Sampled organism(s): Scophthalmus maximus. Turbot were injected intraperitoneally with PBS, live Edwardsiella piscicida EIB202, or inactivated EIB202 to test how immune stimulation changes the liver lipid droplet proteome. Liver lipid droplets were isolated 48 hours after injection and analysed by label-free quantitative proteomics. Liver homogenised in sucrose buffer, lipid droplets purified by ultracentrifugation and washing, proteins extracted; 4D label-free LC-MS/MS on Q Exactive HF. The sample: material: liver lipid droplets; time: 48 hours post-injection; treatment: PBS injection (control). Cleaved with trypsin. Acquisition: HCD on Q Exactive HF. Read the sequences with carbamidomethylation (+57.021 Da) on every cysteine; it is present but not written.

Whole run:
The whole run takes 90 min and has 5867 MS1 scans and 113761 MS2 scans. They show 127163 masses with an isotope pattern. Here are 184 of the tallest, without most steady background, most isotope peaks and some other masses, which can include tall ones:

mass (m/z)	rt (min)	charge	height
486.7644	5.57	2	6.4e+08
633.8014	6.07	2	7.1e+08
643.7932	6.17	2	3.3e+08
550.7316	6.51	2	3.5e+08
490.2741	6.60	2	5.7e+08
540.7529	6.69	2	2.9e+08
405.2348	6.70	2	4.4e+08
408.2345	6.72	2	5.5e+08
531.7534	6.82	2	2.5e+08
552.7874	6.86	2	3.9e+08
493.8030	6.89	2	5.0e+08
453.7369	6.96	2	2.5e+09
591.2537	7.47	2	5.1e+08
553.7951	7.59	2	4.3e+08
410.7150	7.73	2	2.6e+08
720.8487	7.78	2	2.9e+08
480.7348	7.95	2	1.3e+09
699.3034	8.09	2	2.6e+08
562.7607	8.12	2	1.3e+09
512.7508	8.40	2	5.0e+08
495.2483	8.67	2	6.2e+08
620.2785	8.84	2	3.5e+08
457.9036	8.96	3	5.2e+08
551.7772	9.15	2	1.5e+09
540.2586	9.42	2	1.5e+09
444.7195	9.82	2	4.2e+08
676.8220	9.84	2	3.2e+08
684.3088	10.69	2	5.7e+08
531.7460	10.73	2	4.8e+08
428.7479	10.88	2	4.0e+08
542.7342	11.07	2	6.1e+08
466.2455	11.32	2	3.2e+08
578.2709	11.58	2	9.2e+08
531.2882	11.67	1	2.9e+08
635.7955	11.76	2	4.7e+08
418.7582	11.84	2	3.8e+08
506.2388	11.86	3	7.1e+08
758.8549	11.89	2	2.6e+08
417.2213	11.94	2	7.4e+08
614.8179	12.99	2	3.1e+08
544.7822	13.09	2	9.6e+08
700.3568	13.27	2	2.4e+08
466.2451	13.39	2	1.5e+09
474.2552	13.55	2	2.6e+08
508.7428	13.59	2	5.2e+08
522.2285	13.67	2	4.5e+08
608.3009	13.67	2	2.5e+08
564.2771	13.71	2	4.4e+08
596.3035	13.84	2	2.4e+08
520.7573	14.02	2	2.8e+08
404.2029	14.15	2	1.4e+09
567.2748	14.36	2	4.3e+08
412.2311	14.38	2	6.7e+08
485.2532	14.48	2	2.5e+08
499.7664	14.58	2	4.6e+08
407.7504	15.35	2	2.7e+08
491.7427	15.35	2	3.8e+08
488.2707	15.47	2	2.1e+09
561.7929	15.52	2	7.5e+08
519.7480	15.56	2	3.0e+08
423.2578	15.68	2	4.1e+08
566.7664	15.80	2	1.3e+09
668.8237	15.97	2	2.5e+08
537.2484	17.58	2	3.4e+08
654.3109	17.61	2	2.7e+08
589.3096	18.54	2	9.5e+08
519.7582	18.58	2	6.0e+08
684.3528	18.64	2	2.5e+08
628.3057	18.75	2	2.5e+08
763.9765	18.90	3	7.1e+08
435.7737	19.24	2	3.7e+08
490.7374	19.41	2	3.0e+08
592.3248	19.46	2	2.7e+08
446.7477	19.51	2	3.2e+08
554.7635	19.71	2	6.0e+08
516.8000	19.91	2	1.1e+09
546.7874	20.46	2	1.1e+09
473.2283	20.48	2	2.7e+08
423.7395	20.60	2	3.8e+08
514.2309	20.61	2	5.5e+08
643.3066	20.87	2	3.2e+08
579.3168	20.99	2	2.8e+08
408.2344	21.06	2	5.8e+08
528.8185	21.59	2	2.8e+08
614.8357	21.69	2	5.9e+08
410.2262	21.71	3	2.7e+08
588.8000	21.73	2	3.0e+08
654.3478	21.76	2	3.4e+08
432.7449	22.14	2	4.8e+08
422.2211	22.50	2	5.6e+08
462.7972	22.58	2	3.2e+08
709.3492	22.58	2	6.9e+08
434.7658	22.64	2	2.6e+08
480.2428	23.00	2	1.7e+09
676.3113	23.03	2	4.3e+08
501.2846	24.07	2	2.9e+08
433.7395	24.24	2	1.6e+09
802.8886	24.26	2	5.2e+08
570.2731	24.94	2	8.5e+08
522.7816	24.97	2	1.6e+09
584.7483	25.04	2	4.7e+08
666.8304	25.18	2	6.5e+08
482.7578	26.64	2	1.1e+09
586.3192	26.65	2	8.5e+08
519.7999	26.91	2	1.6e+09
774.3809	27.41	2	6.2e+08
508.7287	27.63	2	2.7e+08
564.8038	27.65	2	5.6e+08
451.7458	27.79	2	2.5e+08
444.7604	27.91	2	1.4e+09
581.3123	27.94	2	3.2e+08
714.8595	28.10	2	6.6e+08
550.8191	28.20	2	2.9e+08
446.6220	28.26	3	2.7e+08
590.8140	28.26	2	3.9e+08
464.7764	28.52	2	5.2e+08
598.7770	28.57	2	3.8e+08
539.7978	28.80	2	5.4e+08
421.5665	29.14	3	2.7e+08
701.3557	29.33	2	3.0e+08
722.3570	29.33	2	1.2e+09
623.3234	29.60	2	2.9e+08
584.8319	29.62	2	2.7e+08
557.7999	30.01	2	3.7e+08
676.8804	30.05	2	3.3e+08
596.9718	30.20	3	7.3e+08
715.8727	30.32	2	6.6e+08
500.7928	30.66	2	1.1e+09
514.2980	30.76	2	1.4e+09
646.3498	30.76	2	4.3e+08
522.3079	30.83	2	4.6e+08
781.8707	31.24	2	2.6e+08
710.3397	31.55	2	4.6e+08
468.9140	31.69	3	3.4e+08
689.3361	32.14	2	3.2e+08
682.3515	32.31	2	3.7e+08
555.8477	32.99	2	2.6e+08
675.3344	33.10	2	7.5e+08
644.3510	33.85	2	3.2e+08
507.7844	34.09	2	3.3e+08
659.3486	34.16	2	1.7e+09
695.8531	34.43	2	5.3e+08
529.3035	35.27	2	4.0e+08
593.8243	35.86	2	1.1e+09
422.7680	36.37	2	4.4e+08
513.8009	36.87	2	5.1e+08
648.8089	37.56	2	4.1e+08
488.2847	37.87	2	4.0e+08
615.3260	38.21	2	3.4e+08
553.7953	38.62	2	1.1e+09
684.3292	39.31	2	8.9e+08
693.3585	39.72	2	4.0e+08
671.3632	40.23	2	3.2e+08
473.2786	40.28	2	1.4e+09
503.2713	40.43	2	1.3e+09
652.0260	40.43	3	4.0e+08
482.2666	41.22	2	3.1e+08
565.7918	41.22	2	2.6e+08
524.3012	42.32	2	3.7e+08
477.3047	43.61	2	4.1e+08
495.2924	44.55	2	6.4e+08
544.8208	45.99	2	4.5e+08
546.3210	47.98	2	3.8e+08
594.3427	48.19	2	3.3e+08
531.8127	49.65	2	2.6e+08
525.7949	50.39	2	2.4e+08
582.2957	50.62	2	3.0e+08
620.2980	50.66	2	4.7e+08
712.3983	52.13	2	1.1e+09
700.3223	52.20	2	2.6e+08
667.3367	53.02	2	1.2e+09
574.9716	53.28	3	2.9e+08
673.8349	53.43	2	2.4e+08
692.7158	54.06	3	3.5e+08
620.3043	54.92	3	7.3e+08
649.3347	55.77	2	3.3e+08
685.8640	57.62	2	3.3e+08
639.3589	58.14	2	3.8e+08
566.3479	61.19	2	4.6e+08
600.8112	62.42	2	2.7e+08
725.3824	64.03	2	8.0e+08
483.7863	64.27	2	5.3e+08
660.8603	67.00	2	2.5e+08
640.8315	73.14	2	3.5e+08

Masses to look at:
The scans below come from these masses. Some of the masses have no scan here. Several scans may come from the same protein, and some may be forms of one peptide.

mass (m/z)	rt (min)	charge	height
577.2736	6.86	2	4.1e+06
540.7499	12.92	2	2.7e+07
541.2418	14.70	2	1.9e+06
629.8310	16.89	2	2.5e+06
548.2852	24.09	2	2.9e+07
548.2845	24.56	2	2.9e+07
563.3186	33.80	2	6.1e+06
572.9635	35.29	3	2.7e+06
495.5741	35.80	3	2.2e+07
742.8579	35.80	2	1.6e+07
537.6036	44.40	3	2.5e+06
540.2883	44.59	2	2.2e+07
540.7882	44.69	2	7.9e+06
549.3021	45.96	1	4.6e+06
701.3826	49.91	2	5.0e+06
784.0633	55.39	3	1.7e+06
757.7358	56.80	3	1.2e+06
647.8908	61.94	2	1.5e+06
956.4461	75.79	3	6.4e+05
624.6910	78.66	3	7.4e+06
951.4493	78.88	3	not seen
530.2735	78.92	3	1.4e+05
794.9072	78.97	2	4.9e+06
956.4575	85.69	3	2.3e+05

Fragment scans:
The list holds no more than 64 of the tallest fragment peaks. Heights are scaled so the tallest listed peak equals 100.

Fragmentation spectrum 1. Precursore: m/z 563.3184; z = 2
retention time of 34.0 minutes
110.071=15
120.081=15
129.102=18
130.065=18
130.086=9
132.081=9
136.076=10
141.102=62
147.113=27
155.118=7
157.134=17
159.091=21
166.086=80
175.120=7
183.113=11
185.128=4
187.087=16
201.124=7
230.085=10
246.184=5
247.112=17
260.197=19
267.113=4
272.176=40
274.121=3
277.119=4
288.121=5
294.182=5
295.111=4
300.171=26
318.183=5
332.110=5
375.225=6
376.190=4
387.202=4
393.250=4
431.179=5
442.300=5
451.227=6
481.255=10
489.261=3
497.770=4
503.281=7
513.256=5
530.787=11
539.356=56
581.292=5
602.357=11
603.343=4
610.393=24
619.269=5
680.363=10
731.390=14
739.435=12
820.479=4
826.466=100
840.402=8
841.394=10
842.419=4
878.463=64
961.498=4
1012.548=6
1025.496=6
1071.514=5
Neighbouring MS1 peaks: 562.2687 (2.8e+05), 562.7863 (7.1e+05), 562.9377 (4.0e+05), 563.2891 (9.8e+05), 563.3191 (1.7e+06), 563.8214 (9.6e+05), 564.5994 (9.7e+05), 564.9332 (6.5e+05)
Marked peaks: 147.11: y1 | 246.18: y2 | 442.30: y4 | 539.36: y5 | 610.39: y6 | 739.44: y7 | 826.47: y8 | 1012.55: y9 | 300.17: b2 | 387.20: b3 | 129.10: y1-H2O | 130.09: y1-NH3 | 497.77: y9-H2O^2 | 272.18: a2 | 288.12: SEA internal | 294.18: PPV internal | 393.25: PPVV internal | 159.09: Imm-W
Ranked matches:
1. LWSEAPPVVK - very high
Likely co-fragmented peptide: VM[Oxidation]FEVQDLK, 2+, precursor 562.78. Ions: 247.11: b2 | 260.20: y2 | 375.23: y3 | 503.28: y4 | 731.39: y6 | 878.46: y7 | 1025.50: y8

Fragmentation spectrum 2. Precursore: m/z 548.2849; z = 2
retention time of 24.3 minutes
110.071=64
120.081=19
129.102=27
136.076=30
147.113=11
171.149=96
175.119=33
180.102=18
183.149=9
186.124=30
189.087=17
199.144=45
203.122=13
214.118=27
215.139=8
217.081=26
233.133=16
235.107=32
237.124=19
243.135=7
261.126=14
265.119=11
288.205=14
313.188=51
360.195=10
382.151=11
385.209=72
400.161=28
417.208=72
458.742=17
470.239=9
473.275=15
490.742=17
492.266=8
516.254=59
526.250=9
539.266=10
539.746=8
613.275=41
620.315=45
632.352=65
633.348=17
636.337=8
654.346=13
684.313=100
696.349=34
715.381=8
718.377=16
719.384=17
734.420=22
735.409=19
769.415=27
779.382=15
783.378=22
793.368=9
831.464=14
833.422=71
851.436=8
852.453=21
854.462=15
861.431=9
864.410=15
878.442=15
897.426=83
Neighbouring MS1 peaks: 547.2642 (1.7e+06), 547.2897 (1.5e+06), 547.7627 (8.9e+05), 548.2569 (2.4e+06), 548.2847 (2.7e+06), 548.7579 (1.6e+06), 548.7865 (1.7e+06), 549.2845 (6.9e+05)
Marked peaks: 175.12: y1 | 526.25: y4 | 613.28: y5 | 684.31: y6 | 783.38: y7 | 897.43: y8 | 199.14: b2 | 313.19: b3 | 620.32: y6-CH4SO | 719.38: y7-CH4SO | 833.42: y8-CH4SO | 171.15: a2 | 120.08: Imm-F
Ranked matches:
1. VVNVASM[Oxidation]FGR - very high

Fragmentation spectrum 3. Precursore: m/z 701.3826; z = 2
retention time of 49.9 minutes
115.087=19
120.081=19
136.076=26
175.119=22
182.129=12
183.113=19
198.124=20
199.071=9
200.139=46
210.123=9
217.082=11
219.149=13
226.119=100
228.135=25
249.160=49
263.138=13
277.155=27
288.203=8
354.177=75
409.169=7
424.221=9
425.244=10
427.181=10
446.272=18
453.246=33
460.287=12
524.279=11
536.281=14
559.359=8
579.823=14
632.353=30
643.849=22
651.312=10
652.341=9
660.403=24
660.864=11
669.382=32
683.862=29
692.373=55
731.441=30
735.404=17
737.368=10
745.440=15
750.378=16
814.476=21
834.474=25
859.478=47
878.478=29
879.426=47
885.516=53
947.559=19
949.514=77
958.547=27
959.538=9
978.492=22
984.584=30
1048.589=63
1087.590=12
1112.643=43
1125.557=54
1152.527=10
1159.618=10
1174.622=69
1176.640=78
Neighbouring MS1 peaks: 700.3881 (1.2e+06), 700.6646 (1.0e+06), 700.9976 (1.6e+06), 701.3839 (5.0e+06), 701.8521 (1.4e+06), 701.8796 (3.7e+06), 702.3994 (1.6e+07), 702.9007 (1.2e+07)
Marked peaks: 175.12: y1 | 288.20: y2 | 446.27: y4 | 632.35: y5 | 745.44: y6 | 859.48: y7 | 958.55: y8 | 1087.59: y9 | 1174.62: y10 | 228.14: b2 | 210.12: b2-H2O | 427.18: b4-NH3 | 200.14: a2 | 692.37: p-H2O^2
Ranked matches:
1. QVSEVNLWGTIR - high

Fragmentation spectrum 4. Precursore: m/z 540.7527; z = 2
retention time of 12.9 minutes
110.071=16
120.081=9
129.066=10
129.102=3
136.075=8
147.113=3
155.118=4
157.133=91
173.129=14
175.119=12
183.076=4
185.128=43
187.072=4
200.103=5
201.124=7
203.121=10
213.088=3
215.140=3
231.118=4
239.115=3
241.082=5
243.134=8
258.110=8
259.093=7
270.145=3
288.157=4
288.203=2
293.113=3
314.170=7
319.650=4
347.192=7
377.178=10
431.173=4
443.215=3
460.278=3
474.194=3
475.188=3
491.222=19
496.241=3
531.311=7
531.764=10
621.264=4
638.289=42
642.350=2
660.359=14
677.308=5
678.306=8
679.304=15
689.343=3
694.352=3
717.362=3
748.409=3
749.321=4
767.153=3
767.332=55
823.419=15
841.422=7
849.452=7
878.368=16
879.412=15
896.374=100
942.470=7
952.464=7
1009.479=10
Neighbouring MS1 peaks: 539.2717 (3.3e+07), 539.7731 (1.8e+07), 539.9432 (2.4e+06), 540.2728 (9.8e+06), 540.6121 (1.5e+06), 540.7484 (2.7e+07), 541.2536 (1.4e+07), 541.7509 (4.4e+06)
Marked peaks: 175.12: y1 | 377.18: y3 | 491.22: y4 | 638.29: y5 | 319.65: y5^2 | 767.33: y6 | 896.37: y7 | 185.13: b2 | 314.17: b3 | 443.22: b4 | 474.19: y4-NH3 | 621.26: y5-NH3 | 749.32: y6-H2O | 878.37: y7-H2O | 157.13: a2 | 215.14: LE-CO internal | 241.08: EE-H2O internal | 243.13: LE internal | 259.09: EE internal | 120.08: Imm-F
Ranked matches:
1. ALEEFNSDR - very high

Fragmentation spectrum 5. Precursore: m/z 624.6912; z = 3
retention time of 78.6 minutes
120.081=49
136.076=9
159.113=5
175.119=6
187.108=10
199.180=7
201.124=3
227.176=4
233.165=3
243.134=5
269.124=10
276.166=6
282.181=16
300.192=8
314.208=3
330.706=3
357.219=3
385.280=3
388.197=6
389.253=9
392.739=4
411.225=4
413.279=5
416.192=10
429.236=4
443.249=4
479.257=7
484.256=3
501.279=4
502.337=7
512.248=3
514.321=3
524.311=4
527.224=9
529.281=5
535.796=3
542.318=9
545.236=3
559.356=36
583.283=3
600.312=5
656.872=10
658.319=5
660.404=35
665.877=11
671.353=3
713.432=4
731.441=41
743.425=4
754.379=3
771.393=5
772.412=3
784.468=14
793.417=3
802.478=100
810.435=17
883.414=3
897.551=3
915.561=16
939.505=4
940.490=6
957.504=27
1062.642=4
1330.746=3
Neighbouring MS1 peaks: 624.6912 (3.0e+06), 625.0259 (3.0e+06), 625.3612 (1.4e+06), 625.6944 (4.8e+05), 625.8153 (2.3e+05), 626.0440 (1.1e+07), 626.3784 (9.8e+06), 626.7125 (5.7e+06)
Marked peaks: 175.12: y1 | 276.17: y2 | 389.25: y3 | 502.34: y4 | 559.36: y5 | 660.40: y6 | 330.71: y6^2 | 731.44: y7 | 802.48: y8 | 915.56: y9 | 1330.75: y13 | 665.88: y13^2 | 187.11: b2 | 300.19: b3 | 413.28: b4 | 542.32: b5 | 810.44: b8 | 957.50: b9 | 713.43: y7-H2O | 357.22: y7-H2O^2 | 784.47: y8-H2O | 392.74: y8-H2O^2 | 897.55: y9-H2O | 656.87: y13-H2O^2 | 282.18: b3-H2O | 524.31: b5-H2O | 793.42: b8-NH3 | 159.11: a2 | 385.28: a4 | 514.32: a5 | 199.18: II-CO internal | 201.12: SI internal | 227.18: II internal | 243.13: IE internal | 269.12: PGN internal | 314.21: SII internal | 416.19: PGNF internal | 443.25: SIIE internal | 529.28: PGNFI internal | 600.31: PGNFIA internal | 120.08: Imm-F
Ranked matches:
1. VSIIEPGNFIAATGILTR - very high

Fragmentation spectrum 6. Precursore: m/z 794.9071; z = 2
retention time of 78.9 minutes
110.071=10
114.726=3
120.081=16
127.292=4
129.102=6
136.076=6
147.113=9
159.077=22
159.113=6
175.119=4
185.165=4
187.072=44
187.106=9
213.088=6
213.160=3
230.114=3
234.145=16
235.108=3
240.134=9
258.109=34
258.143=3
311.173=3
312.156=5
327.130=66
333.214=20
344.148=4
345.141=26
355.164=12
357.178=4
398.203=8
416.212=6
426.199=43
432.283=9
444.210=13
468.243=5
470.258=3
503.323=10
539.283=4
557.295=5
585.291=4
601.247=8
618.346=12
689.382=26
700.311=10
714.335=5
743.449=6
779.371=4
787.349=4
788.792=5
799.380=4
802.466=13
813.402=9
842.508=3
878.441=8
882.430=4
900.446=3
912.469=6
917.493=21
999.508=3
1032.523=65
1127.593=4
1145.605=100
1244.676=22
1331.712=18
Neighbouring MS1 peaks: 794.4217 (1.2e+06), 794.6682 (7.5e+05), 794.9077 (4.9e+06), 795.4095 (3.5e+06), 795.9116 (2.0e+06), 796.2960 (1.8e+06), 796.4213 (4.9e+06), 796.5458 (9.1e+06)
Marked peaks: 147.11: y1 | 234.15: y2 | 333.21: y3 | 432.28: y4 | 503.32: y5 | 618.35: y6 | 689.38: y7 | 802.47: y8 | 917.49: y9 | 1032.52: y10 | 1145.61: y11 | 1244.68: y12 | 1331.71: y13 | 187.07: b2 | 258.11: b3 | 345.14: b4 | 444.21: b5 | 557.30: b6 | 787.35: b8 | 129.10: y1-H2O | 1127.59: y11-H2O | 327.13: b4-H2O | 426.20: b5-H2O | 539.28: b6-H2O | 882.43: b9-H2O | 159.08: a2 | 230.11: a3 | 416.21: a5 | 185.17: VL-CO internal | 213.16: VL internal | 240.13: ASV-H2O internal | 258.14: ASV internal | 344.15: LDD internal | 357.18: ADAV internal
Ranked matches:
1. DAASVLDDIADAVVSK - very high

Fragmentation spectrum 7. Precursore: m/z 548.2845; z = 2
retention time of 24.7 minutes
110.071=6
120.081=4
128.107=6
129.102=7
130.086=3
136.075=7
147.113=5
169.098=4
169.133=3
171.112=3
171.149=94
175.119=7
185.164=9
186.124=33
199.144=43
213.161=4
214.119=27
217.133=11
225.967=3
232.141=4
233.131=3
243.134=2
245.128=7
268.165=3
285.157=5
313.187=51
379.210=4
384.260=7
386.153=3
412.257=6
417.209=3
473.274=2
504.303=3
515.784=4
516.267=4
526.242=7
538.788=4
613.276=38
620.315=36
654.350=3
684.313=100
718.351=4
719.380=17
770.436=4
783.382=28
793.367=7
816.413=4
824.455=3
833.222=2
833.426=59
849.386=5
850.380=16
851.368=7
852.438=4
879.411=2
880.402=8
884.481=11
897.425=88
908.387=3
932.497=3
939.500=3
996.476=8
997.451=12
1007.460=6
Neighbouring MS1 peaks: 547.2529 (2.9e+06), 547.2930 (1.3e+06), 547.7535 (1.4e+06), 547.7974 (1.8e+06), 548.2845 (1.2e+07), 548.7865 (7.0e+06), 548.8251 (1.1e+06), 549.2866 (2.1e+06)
Same precursor as scan 2 and at about the same time. Shared peaks include scan 2's b2, b3, y1, y4, y5, y6, y7 and y8.
Marked peaks: 175.12: y1 | 232.14: y2 | 379.21: y3 | 526.24: y4 | 613.28: y5 | 684.31: y6 | 783.38: y7 | 897.43: y8 | 199.14: b2 | 313.19: b3 | 412.26: b4 | 620.32: y6-CH4SO | 719.38: y7-CH4SO | 833.43: y8-CH4SO | 879.41: y8-H2O | 880.40: y8-NH3 | 932.50: y9-CH4SO | 171.15: a2 | 384.26: a4 | 171.11: VA internal | 186.12: VN-CO internal | 214.12: VN internal | 285.16: NVA internal | 120.08: Imm-F
Ranked matches:
1. VVNVASM[Oxidation]FGR - very high

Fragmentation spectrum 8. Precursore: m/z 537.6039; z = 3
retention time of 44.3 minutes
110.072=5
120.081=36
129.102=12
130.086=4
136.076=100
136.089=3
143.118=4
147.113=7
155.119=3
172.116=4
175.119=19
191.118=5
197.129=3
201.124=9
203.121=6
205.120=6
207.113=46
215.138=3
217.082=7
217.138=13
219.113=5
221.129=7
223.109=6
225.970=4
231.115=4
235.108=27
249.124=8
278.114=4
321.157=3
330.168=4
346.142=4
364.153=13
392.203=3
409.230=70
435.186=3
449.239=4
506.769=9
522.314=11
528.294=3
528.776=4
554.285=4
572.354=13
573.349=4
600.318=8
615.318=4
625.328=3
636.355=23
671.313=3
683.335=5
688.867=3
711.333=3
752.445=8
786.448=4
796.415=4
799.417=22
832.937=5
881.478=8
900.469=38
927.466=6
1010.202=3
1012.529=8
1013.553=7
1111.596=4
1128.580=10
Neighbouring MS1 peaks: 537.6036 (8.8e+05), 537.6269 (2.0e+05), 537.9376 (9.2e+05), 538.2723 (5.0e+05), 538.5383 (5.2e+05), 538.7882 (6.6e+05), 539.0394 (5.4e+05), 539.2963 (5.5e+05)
Marked peaks: 175.12: y1 | 409.23: y3 | 205.12: y3^2 | 522.31: y4 | 636.36: y5 | 799.42: y6 | 900.47: y7 | 1013.55: y8 | 1128.58: y9 | 615.32: y10^2 | 235.11: b2 | 711.33: b6 | 392.20: y3-NH3 | 207.11: a2 | 683.34: a6 | 191.12: AF-CO internal | 197.13: IT-H2O internal | 215.14: IT internal | 217.08: TD internal | 219.11: AF internal | 221.13: FT-CO internal | 231.12: FT-H2O internal | 249.12: FT internal | 278.11: YN internal | 330.17: TDI internal | 346.14: FTD-H2O internal | 364.15: FTD internal | 435.19: AFTD internal | 110.07: Imm-H | 120.08: Imm-F | 136.08: Imm-Y
Ranked matches:
1. YAFTDITYNIPHR - very high

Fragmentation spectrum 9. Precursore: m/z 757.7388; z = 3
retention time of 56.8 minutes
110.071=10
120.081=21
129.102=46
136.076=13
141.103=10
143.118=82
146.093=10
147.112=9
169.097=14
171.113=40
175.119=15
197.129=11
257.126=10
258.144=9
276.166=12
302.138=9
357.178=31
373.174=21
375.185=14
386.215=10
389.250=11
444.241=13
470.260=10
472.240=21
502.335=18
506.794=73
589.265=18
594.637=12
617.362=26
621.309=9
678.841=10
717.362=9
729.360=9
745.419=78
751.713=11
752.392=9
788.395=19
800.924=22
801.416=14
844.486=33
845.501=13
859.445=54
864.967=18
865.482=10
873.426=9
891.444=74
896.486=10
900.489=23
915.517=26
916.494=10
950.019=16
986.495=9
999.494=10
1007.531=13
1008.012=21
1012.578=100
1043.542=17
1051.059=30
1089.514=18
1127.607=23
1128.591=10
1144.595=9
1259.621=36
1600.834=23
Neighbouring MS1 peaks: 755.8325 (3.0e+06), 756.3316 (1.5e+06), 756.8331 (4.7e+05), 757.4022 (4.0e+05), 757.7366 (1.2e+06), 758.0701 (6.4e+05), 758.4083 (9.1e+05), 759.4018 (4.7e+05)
Marked peaks: 175.12: y1 | 276.17: y2 | 389.25: y3 | 502.34: y4 | 617.36: y5 | 745.42: y6 | 844.49: y7 | 915.52: y8 | 1012.58: y9 | 506.79: y9^2 | 1127.61: y10 | 752.39: y13^2 | 1600.83: y14 | 800.92: y14^2 | 864.97: y15^2 | 900.49: y16^2 | 950.02: y17^2 | 1007.53: y18^2 | 1051.06: y19^2 | 171.11: b2 | 258.14: b3 | 373.17: b4 | 472.24: b5 | 896.49: b9 | 1043.54: b10 | 1144.60: b11 | 1259.62: b12 | 678.84: b13^2 | 621.31: b12-H2O^2 | 143.12: a2 | 141.10: PA-CO internal | 169.10: PA internal | 357.18: QDI internal | 470.26: QDIL internal | 589.27: PQFTD internal | 120.08: Imm-F
Ranked matches:
1. GLSDVAKPQFTDPAVQDILTR - very high

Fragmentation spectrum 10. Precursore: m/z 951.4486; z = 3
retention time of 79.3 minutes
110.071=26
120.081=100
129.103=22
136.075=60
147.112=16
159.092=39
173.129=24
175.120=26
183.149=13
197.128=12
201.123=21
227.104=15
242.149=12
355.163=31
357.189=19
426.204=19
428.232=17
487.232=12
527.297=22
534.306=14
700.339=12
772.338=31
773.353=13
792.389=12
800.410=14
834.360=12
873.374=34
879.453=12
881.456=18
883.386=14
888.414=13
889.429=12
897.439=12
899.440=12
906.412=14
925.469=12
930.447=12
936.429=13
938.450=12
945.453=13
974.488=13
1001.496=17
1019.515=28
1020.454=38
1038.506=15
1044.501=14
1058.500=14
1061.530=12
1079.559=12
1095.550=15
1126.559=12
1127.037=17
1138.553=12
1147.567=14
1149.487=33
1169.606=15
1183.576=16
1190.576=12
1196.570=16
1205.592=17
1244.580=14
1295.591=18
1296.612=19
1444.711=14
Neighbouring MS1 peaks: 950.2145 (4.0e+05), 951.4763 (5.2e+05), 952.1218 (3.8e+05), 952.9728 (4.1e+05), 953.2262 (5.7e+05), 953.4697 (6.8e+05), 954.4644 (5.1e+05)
Marked peaks: 175.12: y1 | 772.34: y6 | 873.37: y7 | 1020.45: y8 | 1149.49: y9 | 357.19: b3 | 428.23: b4 | 527.30: b5 | 1169.61: b12 | 945.45: p-NH3^3 | 120.08: Imm-F | 136.08: Imm-Y | 159.09: Imm-W
Ranked matches:
1. GLWAVVN[Deamidated]NAGVSTFGEVEFTSMDTYR via the M+1 peak - low
2. GLWAVVNN[Deamidated]AGVSTFGEVEFTSMDTYR via the M+1 peak - low

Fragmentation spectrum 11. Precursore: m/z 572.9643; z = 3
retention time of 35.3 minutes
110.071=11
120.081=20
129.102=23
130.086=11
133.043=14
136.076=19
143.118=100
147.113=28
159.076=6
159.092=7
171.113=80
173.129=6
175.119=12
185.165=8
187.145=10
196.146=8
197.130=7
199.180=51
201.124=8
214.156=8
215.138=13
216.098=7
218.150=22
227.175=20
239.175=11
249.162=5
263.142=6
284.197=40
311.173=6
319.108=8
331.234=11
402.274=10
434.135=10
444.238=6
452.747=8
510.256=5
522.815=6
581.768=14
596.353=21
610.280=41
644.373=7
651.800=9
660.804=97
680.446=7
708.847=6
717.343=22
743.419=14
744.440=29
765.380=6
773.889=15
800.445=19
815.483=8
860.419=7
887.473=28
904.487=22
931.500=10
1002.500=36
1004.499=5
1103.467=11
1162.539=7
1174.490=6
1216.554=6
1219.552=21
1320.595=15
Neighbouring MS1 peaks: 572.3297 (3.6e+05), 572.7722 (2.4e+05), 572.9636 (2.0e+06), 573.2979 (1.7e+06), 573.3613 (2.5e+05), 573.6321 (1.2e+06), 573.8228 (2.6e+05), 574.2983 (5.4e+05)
Marked peaks: 147.11: y1 | 218.15: y2 | 331.23: y3 | 402.27: y4 | 596.35: y6 | 743.42: y7 | 800.45: y8 | 887.47: y9 | 444.24: y9^2 | 1002.50: y10 | 1162.54: y11 | 581.77: y11^2 | 1219.55: y12 | 610.28: y12^2 | 1320.60: y13 | 660.80: y13^2 | 717.34: y14^2 | 773.89: y15^2 | 171.11: b2 | 284.20: b3 | 129.10: y1-H2O | 130.09: y1-NH3 | 201.12: y2-NH3 | 651.80: y13-H2O^2 | 765.38: y15-NH3^2 | 143.12: a2 | 159.08: TG internal | 187.15: IT-CO internal | 197.13: IT-H2O internal | 199.18: LI-CO internal | 215.14: IT internal | 227.18: LI internal | 319.11: TGC internal | 434.14: TGCD internal | 110.07: Imm-H | 120.08: Imm-F | 133.04: Imm-C(cam)
Ranked matches:
1. AVLITGCDSGFGHALAK - very high

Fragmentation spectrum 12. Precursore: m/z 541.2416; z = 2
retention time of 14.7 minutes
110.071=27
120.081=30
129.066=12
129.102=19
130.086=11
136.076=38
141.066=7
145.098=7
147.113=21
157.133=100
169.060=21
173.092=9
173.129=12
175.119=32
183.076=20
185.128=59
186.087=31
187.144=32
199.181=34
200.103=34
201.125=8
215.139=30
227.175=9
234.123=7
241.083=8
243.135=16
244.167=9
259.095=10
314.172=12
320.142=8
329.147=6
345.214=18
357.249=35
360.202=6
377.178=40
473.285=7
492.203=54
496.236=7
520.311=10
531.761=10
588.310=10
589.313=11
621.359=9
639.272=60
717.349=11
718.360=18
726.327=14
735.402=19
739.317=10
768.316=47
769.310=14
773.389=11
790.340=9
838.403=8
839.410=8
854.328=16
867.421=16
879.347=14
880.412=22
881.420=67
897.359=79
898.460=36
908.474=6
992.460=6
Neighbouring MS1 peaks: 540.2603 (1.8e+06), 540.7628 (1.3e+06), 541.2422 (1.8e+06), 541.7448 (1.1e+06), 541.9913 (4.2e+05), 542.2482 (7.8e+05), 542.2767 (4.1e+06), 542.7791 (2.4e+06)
Relative to scan 4, this peptide measures about 0.98 Da heavier. Shared peaks include that scan's b2, b3, y1 and y3. Shifted by that mass, divided by the ion's charge: scan 4's y4 to 492.20, y5 to 639.27, y5^2 to 320.14, y6 to 768.32, y7 to 897.36.
Marked peaks: 175.12: y1 | 377.18: y3 | 492.20: y4 | 639.27: y5 | 320.14: y5^2 | 768.32: y6 | 897.36: y7 | 185.13: b2 | 314.17: b3 | 879.35: y7-H2O | 157.13: a2 | 120.08: Imm-F
Ranked matches:
1. ALEEFN[Deamidated]SDR - very high

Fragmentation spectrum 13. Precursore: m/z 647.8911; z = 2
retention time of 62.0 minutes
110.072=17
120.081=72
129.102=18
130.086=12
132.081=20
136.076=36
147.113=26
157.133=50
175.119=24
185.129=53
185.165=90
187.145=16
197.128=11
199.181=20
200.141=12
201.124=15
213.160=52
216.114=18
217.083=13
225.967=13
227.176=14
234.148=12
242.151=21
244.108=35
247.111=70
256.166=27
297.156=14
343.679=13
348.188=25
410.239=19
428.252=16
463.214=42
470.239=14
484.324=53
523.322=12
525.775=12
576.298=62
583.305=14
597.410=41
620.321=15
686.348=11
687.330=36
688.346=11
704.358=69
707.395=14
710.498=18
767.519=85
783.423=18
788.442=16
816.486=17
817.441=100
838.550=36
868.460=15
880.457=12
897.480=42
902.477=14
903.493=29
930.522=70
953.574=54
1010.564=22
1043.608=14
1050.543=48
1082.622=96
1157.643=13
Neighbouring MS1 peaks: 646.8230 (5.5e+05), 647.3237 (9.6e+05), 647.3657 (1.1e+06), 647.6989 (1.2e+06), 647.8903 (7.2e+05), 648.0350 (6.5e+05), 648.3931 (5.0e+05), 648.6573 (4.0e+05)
Marked peaks: 175.12: y1 | 484.32: y4 | 597.41: y5 | 710.50: y6 | 767.52: y7 | 838.55: y8 | 953.57: y9 | 1082.62: y10 | 213.16: b2 | 185.17: a2 | 242.15: AGL internal
Ranked matches:
1. LVEDAGLLPVLR - very high
Likely co-fragmented peptide: IAAATIGNANILLQIDNSK, 3+, precursor 647.36. Ions: 147.11: y1 | 185.13: b2 | 256.17: b3 | 348.19: y3 | 428.25: b5 | 463.21: y4 | 576.30: y5 | 704.36: y6 | 817.44: y7 | 897.48: b10 | 930.52: y8 | 1010.56: b11 | 1043.61: y9

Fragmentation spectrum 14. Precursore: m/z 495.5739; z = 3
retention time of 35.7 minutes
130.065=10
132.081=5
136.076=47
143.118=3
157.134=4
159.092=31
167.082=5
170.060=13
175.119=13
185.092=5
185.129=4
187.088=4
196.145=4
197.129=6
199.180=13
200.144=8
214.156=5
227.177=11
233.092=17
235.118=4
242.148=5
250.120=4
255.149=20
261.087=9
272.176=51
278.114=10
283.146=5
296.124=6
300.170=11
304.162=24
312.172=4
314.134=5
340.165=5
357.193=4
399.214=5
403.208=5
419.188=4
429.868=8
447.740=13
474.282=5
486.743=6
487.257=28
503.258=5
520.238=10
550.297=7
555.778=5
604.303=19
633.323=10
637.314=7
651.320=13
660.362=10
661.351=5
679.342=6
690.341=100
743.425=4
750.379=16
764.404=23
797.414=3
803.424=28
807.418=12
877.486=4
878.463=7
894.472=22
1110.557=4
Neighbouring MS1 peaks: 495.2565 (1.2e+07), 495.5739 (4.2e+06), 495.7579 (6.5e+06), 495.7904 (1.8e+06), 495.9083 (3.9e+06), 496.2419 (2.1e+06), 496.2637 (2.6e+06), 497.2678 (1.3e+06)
Marked peaks: 175.12: y1 | 474.28: y3 | 660.36: y4 | 797.41: y5 | 399.21: y5^2 | 894.47: y6 | 447.74: y6^2 | 1110.56: y8 | 555.78: y8^2 | 604.30: y9^2 | 278.11: b2 | 503.26: y7-H2O^2 | 261.09: b2-NH3 | 250.12: a2 | 296.12: PSE-H2O internal | 314.13: PSE internal | 136.08: Imm-Y | 159.09: Imm-W
Ranked matches:
1. YNPSEPHWWIR - very high
Likely co-fragmented peptide: IAGLMAM[Oxidation]IR, 2+, precursor 496.28. Ions: 185.13: b2 | 242.15: b3 | 637.31: y5 | 807.42: y7 | 878.46: y8

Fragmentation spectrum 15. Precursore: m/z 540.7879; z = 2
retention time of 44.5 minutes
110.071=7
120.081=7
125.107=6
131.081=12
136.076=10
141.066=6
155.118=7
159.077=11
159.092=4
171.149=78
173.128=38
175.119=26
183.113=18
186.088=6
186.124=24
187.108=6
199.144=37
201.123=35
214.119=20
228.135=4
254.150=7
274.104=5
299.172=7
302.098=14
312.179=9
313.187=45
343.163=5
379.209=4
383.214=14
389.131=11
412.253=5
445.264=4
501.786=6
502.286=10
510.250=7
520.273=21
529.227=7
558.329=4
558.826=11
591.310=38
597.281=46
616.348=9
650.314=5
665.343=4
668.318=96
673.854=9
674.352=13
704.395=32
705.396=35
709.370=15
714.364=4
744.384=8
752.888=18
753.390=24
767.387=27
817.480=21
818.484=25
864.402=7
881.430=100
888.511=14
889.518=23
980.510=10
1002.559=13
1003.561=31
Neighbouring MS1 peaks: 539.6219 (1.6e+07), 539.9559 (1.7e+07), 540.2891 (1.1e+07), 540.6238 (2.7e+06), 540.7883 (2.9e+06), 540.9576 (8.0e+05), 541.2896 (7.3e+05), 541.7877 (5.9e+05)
Marked peaks: 175.12: y1 | 379.21: y3 | 510.25: y4 | 597.28: y5 | 668.32: y6 | 767.39: y7 | 881.43: y8 | 199.14: b2 | 313.19: b3 | 412.25: b4 | 650.31: y6-H2O | 864.40: y8-NH3 | 171.15: a2 | 131.08: AS-CO internal | 141.07: AS-H2O internal | 159.08: AS internal | 186.12: VN-CO internal | 214.12: VN internal | 120.08: Imm-F
Ranked matches:
1. VVNVASMFGR via the M+1 peak - very high

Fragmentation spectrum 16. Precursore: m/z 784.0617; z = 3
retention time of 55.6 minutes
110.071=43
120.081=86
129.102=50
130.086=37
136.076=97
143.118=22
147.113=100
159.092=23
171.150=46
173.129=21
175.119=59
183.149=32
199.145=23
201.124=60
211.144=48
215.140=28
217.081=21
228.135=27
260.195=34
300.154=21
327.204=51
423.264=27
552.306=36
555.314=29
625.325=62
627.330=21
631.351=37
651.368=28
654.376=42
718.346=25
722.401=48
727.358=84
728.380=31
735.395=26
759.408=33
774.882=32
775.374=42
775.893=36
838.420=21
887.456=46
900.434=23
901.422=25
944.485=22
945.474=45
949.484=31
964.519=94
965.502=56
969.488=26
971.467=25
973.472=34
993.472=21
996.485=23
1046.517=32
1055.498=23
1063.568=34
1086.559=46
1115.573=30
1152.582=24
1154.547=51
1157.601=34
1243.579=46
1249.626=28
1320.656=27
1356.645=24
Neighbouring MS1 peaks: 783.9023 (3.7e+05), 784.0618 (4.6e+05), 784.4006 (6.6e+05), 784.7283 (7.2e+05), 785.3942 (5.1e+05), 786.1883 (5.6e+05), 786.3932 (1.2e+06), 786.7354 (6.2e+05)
Marked peaks: 147.11: y1 | 260.20: y2 | 423.26: y3 | 552.31: y4 | 651.37: y5 | 722.40: y6 | 964.52: y8 | 1063.57: y9 | 1320.66: y11 | 199.15: b2 | 327.20: b3 | 555.31: b5 | 654.38: b6 | 129.10: y1-H2O | 130.09: y1-NH3 | 171.15: a2 | 300.15: AVE internal | 136.08: Imm-Y
Ranked matches:
1. VVQLDVCSEEQVNQAVEYIK - very high

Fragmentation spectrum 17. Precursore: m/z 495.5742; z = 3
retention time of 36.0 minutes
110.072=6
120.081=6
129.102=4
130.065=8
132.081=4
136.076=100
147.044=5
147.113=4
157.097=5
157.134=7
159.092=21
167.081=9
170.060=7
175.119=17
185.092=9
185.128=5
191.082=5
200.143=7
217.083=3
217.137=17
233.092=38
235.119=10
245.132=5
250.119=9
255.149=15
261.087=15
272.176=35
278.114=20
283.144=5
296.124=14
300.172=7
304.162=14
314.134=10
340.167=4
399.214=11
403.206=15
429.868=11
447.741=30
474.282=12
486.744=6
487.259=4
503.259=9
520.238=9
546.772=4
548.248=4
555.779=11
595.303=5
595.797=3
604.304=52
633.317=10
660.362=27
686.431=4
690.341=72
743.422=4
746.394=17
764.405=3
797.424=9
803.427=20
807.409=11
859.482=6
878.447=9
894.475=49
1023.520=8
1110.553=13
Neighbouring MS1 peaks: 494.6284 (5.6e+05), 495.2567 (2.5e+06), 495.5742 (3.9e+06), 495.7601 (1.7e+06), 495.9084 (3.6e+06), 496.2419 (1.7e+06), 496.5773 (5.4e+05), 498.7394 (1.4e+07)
The same precursor as scan 14 and at about the same time. Recurring here: that scan's y4, y5, y5^2, y6, y6^2, y8, y8^2 and y9^2.
Marked peaks: 175.12: y1 | 474.28: y3 | 660.36: y4 | 797.42: y5 | 399.21: y5^2 | 894.48: y6 | 447.74: y6^2 | 1023.52: y7 | 1110.55: y8 | 555.78: y8^2 | 604.30: y9^2 | 403.21: y9^3 | 278.11: b2 | 503.26: y7-H2O^2 | 546.77: y8-H2O^2 | 595.30: y9-H2O^2 | 595.80: y9-NH3^2 | 261.09: b2-NH3 | 250.12: a2 | 157.10: PS-CO internal | 167.08: PS-H2O internal | 185.09: PS internal | 217.08: SE internal | 235.12: PH internal | 272.18: WI-CO internal | 296.12: PSE-H2O internal | 300.17: WI internal | 314.13: PSE internal | 548.25: PSEPH internal | 110.07: Imm-H | 136.08: Imm-Y | 159.09: Imm-W
Ranked matches:
1. YNPSEPHWWIR - very high

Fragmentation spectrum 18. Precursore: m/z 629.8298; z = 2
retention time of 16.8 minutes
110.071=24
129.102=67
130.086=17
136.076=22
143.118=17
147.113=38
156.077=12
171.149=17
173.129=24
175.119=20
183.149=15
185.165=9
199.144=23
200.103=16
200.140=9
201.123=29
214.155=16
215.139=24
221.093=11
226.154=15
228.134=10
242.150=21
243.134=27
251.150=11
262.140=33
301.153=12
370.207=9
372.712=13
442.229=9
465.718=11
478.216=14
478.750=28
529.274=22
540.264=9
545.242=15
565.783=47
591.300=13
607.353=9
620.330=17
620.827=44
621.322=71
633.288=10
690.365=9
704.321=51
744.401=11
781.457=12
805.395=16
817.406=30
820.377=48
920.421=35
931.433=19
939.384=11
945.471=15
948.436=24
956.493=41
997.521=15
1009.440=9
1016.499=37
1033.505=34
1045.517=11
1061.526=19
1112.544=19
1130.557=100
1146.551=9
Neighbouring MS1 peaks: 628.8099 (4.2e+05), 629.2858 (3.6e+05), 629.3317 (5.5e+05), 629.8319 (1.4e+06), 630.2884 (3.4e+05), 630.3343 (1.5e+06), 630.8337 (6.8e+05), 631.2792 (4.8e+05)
Marked peaks: 147.11: y1 | 262.14: y2 | 478.22: y4 | 591.30: y5 | 690.37: y6 | 805.40: y7 | 920.42: y8 | 1033.51: y9 | 1130.56: y10 | 565.78: y10^2 | 226.15: b2 | 997.52: b9 | 1112.54: b10 | 129.10: y1-H2O | 130.09: y1-NH3 | 620.83: p-H2O^2 | 621.32: p-NH3^2 | 540.26: PIDDV internal
Ranked matches:
1. KPIDDVLSEDK - very high

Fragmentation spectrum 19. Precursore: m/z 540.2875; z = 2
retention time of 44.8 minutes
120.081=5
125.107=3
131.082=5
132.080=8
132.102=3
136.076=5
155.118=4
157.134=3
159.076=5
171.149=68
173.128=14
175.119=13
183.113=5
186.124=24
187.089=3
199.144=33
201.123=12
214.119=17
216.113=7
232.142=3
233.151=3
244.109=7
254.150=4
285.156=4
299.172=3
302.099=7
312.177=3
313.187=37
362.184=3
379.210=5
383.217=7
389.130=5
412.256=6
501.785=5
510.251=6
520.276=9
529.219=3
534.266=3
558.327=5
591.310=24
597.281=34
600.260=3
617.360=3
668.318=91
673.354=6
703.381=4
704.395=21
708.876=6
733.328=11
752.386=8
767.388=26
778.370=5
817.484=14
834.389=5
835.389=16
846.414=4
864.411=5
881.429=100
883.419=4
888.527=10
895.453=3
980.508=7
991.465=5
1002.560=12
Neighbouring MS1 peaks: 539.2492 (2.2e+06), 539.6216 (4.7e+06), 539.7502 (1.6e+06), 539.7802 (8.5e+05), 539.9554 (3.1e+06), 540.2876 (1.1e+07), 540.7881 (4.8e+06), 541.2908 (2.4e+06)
Compared with scan 7, this peptide measures about 15.99 Da lighter. The peaks in common include that scan's b2, b3, b4, y1, y2 and y3. Moved by the same mass: that scan's y4 to 510.25, y5 to 597.28, y6 to 668.32, y7 to 767.39, y8 to 881.43.
Marked peaks: 175.12: y1 | 232.14: y2 | 379.21: y3 | 510.25: y4 | 597.28: y5 | 668.32: y6 | 767.39: y7 | 881.43: y8 | 199.14: b2 | 313.19: b3 | 412.26: b4 | 362.18: y3-NH3 | 864.41: y8-NH3 | 171.15: a2 | 131.08: AS-CO internal | 159.08: AS internal | 186.12: VN-CO internal | 214.12: VN internal | 285.16: NVA internal | 120.08: Imm-F
Ranked matches:
1. VVNVASMFGR - very high
Likely co-fragmented peptide: LSADDLNALIAHAHR, 3+, precursor 539.62. Ions: 201.12: b2 | 312.18: y2 | 383.22: y3 | 520.28: y4 | 591.31: y5 | 704.40: y6 | 817.48: y7 | 1002.56: y9

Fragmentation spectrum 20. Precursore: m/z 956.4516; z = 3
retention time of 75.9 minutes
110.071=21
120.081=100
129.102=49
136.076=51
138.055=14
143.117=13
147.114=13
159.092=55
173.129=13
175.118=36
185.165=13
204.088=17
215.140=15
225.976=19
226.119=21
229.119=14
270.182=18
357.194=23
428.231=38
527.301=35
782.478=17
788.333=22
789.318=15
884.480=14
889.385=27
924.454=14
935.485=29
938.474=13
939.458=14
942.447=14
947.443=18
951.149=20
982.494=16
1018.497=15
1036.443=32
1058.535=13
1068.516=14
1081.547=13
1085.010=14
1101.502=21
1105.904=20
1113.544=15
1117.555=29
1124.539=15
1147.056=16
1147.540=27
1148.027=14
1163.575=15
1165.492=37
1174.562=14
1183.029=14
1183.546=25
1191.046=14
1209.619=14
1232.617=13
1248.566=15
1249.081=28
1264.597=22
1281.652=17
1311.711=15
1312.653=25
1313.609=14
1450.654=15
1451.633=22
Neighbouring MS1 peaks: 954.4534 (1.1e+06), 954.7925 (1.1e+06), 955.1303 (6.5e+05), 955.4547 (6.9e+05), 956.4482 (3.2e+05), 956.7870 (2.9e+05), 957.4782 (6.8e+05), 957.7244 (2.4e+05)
Marked peaks: 175.12: y1 | 788.33: y6 | 889.39: y7 | 1036.44: y8 | 1165.49: y9 | 357.19: b3 | 428.23: b4 | 527.30: b5 | 143.12: a2 | 270.18: AVV internal | 120.08: Imm-F | 136.08: Imm-Y | 159.09: Imm-W
Ranked matches:
1. GLWAVVNNAGVSTFGEVEFTSM[Oxidation]DTYR via the M+1 peak - high

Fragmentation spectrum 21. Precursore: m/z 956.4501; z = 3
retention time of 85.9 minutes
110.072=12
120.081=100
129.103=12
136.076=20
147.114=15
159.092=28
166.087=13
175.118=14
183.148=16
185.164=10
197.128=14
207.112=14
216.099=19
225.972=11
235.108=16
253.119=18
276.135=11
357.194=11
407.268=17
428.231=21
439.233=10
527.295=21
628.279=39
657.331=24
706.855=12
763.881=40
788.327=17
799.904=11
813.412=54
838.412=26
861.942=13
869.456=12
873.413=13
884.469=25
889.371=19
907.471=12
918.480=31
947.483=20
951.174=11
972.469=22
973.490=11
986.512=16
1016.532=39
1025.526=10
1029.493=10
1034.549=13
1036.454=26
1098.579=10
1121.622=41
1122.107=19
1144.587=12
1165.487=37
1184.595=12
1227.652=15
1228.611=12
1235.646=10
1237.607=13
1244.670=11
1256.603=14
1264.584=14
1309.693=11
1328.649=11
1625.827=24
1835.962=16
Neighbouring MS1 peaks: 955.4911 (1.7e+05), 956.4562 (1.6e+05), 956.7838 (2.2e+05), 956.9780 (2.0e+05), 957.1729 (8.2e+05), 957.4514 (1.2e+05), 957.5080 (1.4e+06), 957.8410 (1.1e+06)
Marked peaks: 175.12: y1 | 439.23: y3 | 788.33: y6 | 889.37: y7 | 1036.45: y8 | 1165.49: y9 | 357.19: b3 | 428.23: b4 | 527.30: b5 | 907.47: b9-H2O | 120.08: Imm-F | 136.08: Imm-Y | 159.09: Imm-W
Ranked matches:
1. GLWAVVNNAGVSTFGEVEFTSM[Oxidation]DTYR via the M+1 peak - moderate
2. GLWAVVN[Deamidated]NAGVSTFGEVEFTSM[Oxidation]DTYR - very low
3. GLWAVVNN[Deamidated]AGVSTFGEVEFTSM[Oxidation]DTYR - very low
The extra dalton could be deamidation or an isotope peak.

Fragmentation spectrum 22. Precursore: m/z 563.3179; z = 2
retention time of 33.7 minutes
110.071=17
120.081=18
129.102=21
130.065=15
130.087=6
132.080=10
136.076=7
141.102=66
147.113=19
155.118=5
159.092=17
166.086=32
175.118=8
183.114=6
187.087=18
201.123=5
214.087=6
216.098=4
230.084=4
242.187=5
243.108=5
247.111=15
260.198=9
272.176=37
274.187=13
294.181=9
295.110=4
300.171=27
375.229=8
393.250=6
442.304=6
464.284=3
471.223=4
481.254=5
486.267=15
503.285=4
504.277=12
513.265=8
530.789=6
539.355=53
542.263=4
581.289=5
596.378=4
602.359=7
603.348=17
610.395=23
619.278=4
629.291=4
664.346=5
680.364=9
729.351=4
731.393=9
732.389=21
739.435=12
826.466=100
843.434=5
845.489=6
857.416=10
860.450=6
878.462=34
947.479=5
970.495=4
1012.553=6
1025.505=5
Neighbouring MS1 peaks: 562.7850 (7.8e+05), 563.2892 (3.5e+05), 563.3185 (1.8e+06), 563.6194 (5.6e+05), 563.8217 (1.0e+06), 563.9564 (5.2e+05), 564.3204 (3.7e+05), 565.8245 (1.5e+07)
The same precursor as scan 1 and at about the same time. Recurring here: that scan's b2, y1, y4, y5, y6, y7, y8 and y9.
Marked peaks: 147.11: y1 | 442.30: y4 | 539.36: y5 | 610.40: y6 | 739.44: y7 | 826.47: y8 | 1012.55: y9 | 300.17: b2 | 129.10: y1-H2O | 130.09: y1-NH3 | 272.18: a2 | 294.18: PPV internal | 393.25: PPVV internal | 159.09: Imm-W
Ranked matches:
1. LWSEAPPVVK - very high
Likely co-fragmented peptide: NQEVASLSQEVETVR, 3+, precursor 563.62. Ions: 175.12: y1 | 243.11: b2 | 274.19: y2 | 471.22: b4 | 504.28: y4 | 603.35: y5 | 629.29: b6 | 732.39: y6 | 860.45: y7 | 947.48: y8

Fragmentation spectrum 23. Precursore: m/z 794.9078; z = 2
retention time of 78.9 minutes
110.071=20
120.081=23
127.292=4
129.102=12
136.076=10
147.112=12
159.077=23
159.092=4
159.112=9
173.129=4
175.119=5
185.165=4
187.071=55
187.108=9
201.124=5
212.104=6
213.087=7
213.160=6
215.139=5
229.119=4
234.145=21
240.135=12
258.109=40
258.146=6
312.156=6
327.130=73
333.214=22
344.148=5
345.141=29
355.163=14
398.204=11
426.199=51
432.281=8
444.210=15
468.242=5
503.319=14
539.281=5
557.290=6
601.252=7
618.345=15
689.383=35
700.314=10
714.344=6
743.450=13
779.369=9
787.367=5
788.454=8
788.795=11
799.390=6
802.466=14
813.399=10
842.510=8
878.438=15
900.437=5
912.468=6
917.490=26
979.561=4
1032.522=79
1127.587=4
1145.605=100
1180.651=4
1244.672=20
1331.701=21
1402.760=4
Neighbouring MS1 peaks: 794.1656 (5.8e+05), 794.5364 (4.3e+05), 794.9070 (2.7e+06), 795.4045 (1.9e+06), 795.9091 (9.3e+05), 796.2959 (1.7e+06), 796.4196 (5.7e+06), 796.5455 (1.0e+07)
The same precursor as scan 6 and at about the same time. Recurring here: that scan's y6, y7, y8, y9, y10, y11, y12 and y13.
Marked peaks: 147.11: y1 | 234.15: y2 | 333.21: y3 | 432.28: y4 | 503.32: y5 | 618.35: y6 | 689.38: y7 | 802.47: y8 | 917.49: y9 | 1032.52: y10 | 1145.61: y11 | 1244.67: y12 | 1331.70: y13 | 187.07: b2 | 258.11: b3 | 345.14: b4 | 444.21: b5 | 557.29: b6 | 900.44: b9 | 129.10: y1-H2O | 1127.59: y11-H2O | 327.13: b4-H2O | 426.20: b5-H2O | 539.28: b6-H2O | 159.08: a2 | 159.11: SV-CO internal | 185.17: VL-CO internal | 187.11: SV internal | 201.12: LD-CO internal | 213.16: VL internal | 229.12: LD internal | 240.14: ASV-H2O internal | 258.15: ASV internal | 344.15: LDD internal
Ranked matches:
1. DAASVLDDIADAVVSK - very high

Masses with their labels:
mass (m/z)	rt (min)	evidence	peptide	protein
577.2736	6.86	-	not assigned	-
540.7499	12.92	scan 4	ALEEFNSDR	bdh1
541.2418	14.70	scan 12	ALEEFN[Deamidated]SDR	bdh1
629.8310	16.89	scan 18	KPIDDVLSEDK	MRPS22
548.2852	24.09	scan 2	VVNVASM[Oxidation]FGR	bdh1
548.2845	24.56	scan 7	VVNVASM[Oxidation]FGR	bdh1
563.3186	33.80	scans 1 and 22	LWSEAPPVVK	bdh1
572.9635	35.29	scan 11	AVLITGCDSGFGHALAK	bdh1
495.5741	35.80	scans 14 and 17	YNPSEPHWWIR	bdh1
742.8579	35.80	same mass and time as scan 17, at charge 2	YNPSEPHWWIR	bdh1
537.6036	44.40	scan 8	YAFTDITYNIPHR	MRPS22
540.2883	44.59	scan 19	VVNVASMFGR	bdh1
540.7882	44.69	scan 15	VVNVASMFGR via the M+1 peak	bdh1
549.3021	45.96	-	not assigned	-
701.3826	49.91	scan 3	QVSEVNLWGTIR	bdh1
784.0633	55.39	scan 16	VVQLDVCSEEQVNQAVEYIK	bdh1
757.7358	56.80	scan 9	GLSDVAKPQFTDPAVQDILTR	MRPS22
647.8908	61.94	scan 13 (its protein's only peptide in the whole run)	LVEDAGLLPVLR	stab1 (rests on one peptide)
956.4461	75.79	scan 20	GLWAVVNNAGVSTFGEVEFTSM[Oxidation]DTYR via the M+1 peak	bdh1
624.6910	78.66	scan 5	VSIIEPGNFIAATGILTR	bdh1
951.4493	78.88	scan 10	GLWAVVN[Deamidated]NAGVSTFGEVEFTSMDTYR via the M+1 peak (uncertain)	bdh1
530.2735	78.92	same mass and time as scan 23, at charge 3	DAASVLDDIADAVVSK	bdh1
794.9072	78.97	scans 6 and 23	DAASVLDDIADAVVSK	bdh1
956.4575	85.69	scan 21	GLWAVVNNAGVSTFGEVEFTSM[Oxidation]DTYR via the M+1 peak (uncertain)	bdh1

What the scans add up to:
- Scans 1, 2, 3, 4, 5, 6, 7, 10, 11, 12, 14, 15, 16, 17, 19, 20, 21, 22 and 23: 10 peptides of 3-hydroxybutyrate dehydrogenase, type 1 (bdh1, A0A8D3EF95). These scans cover residues 90-106, 131-139, 142-161, 170-207, 223-232, 266-283, 293-302, 327-342 and 348-358 of its 375 residues.
- Scans 8, 9 and 18: 3 peptides of Mitochondrial ribosomal protein S22 (MRPS22, A0A2U9B5Q9). These scans cover residues 44-64, 119-129 and 139-151 of its 342 residues.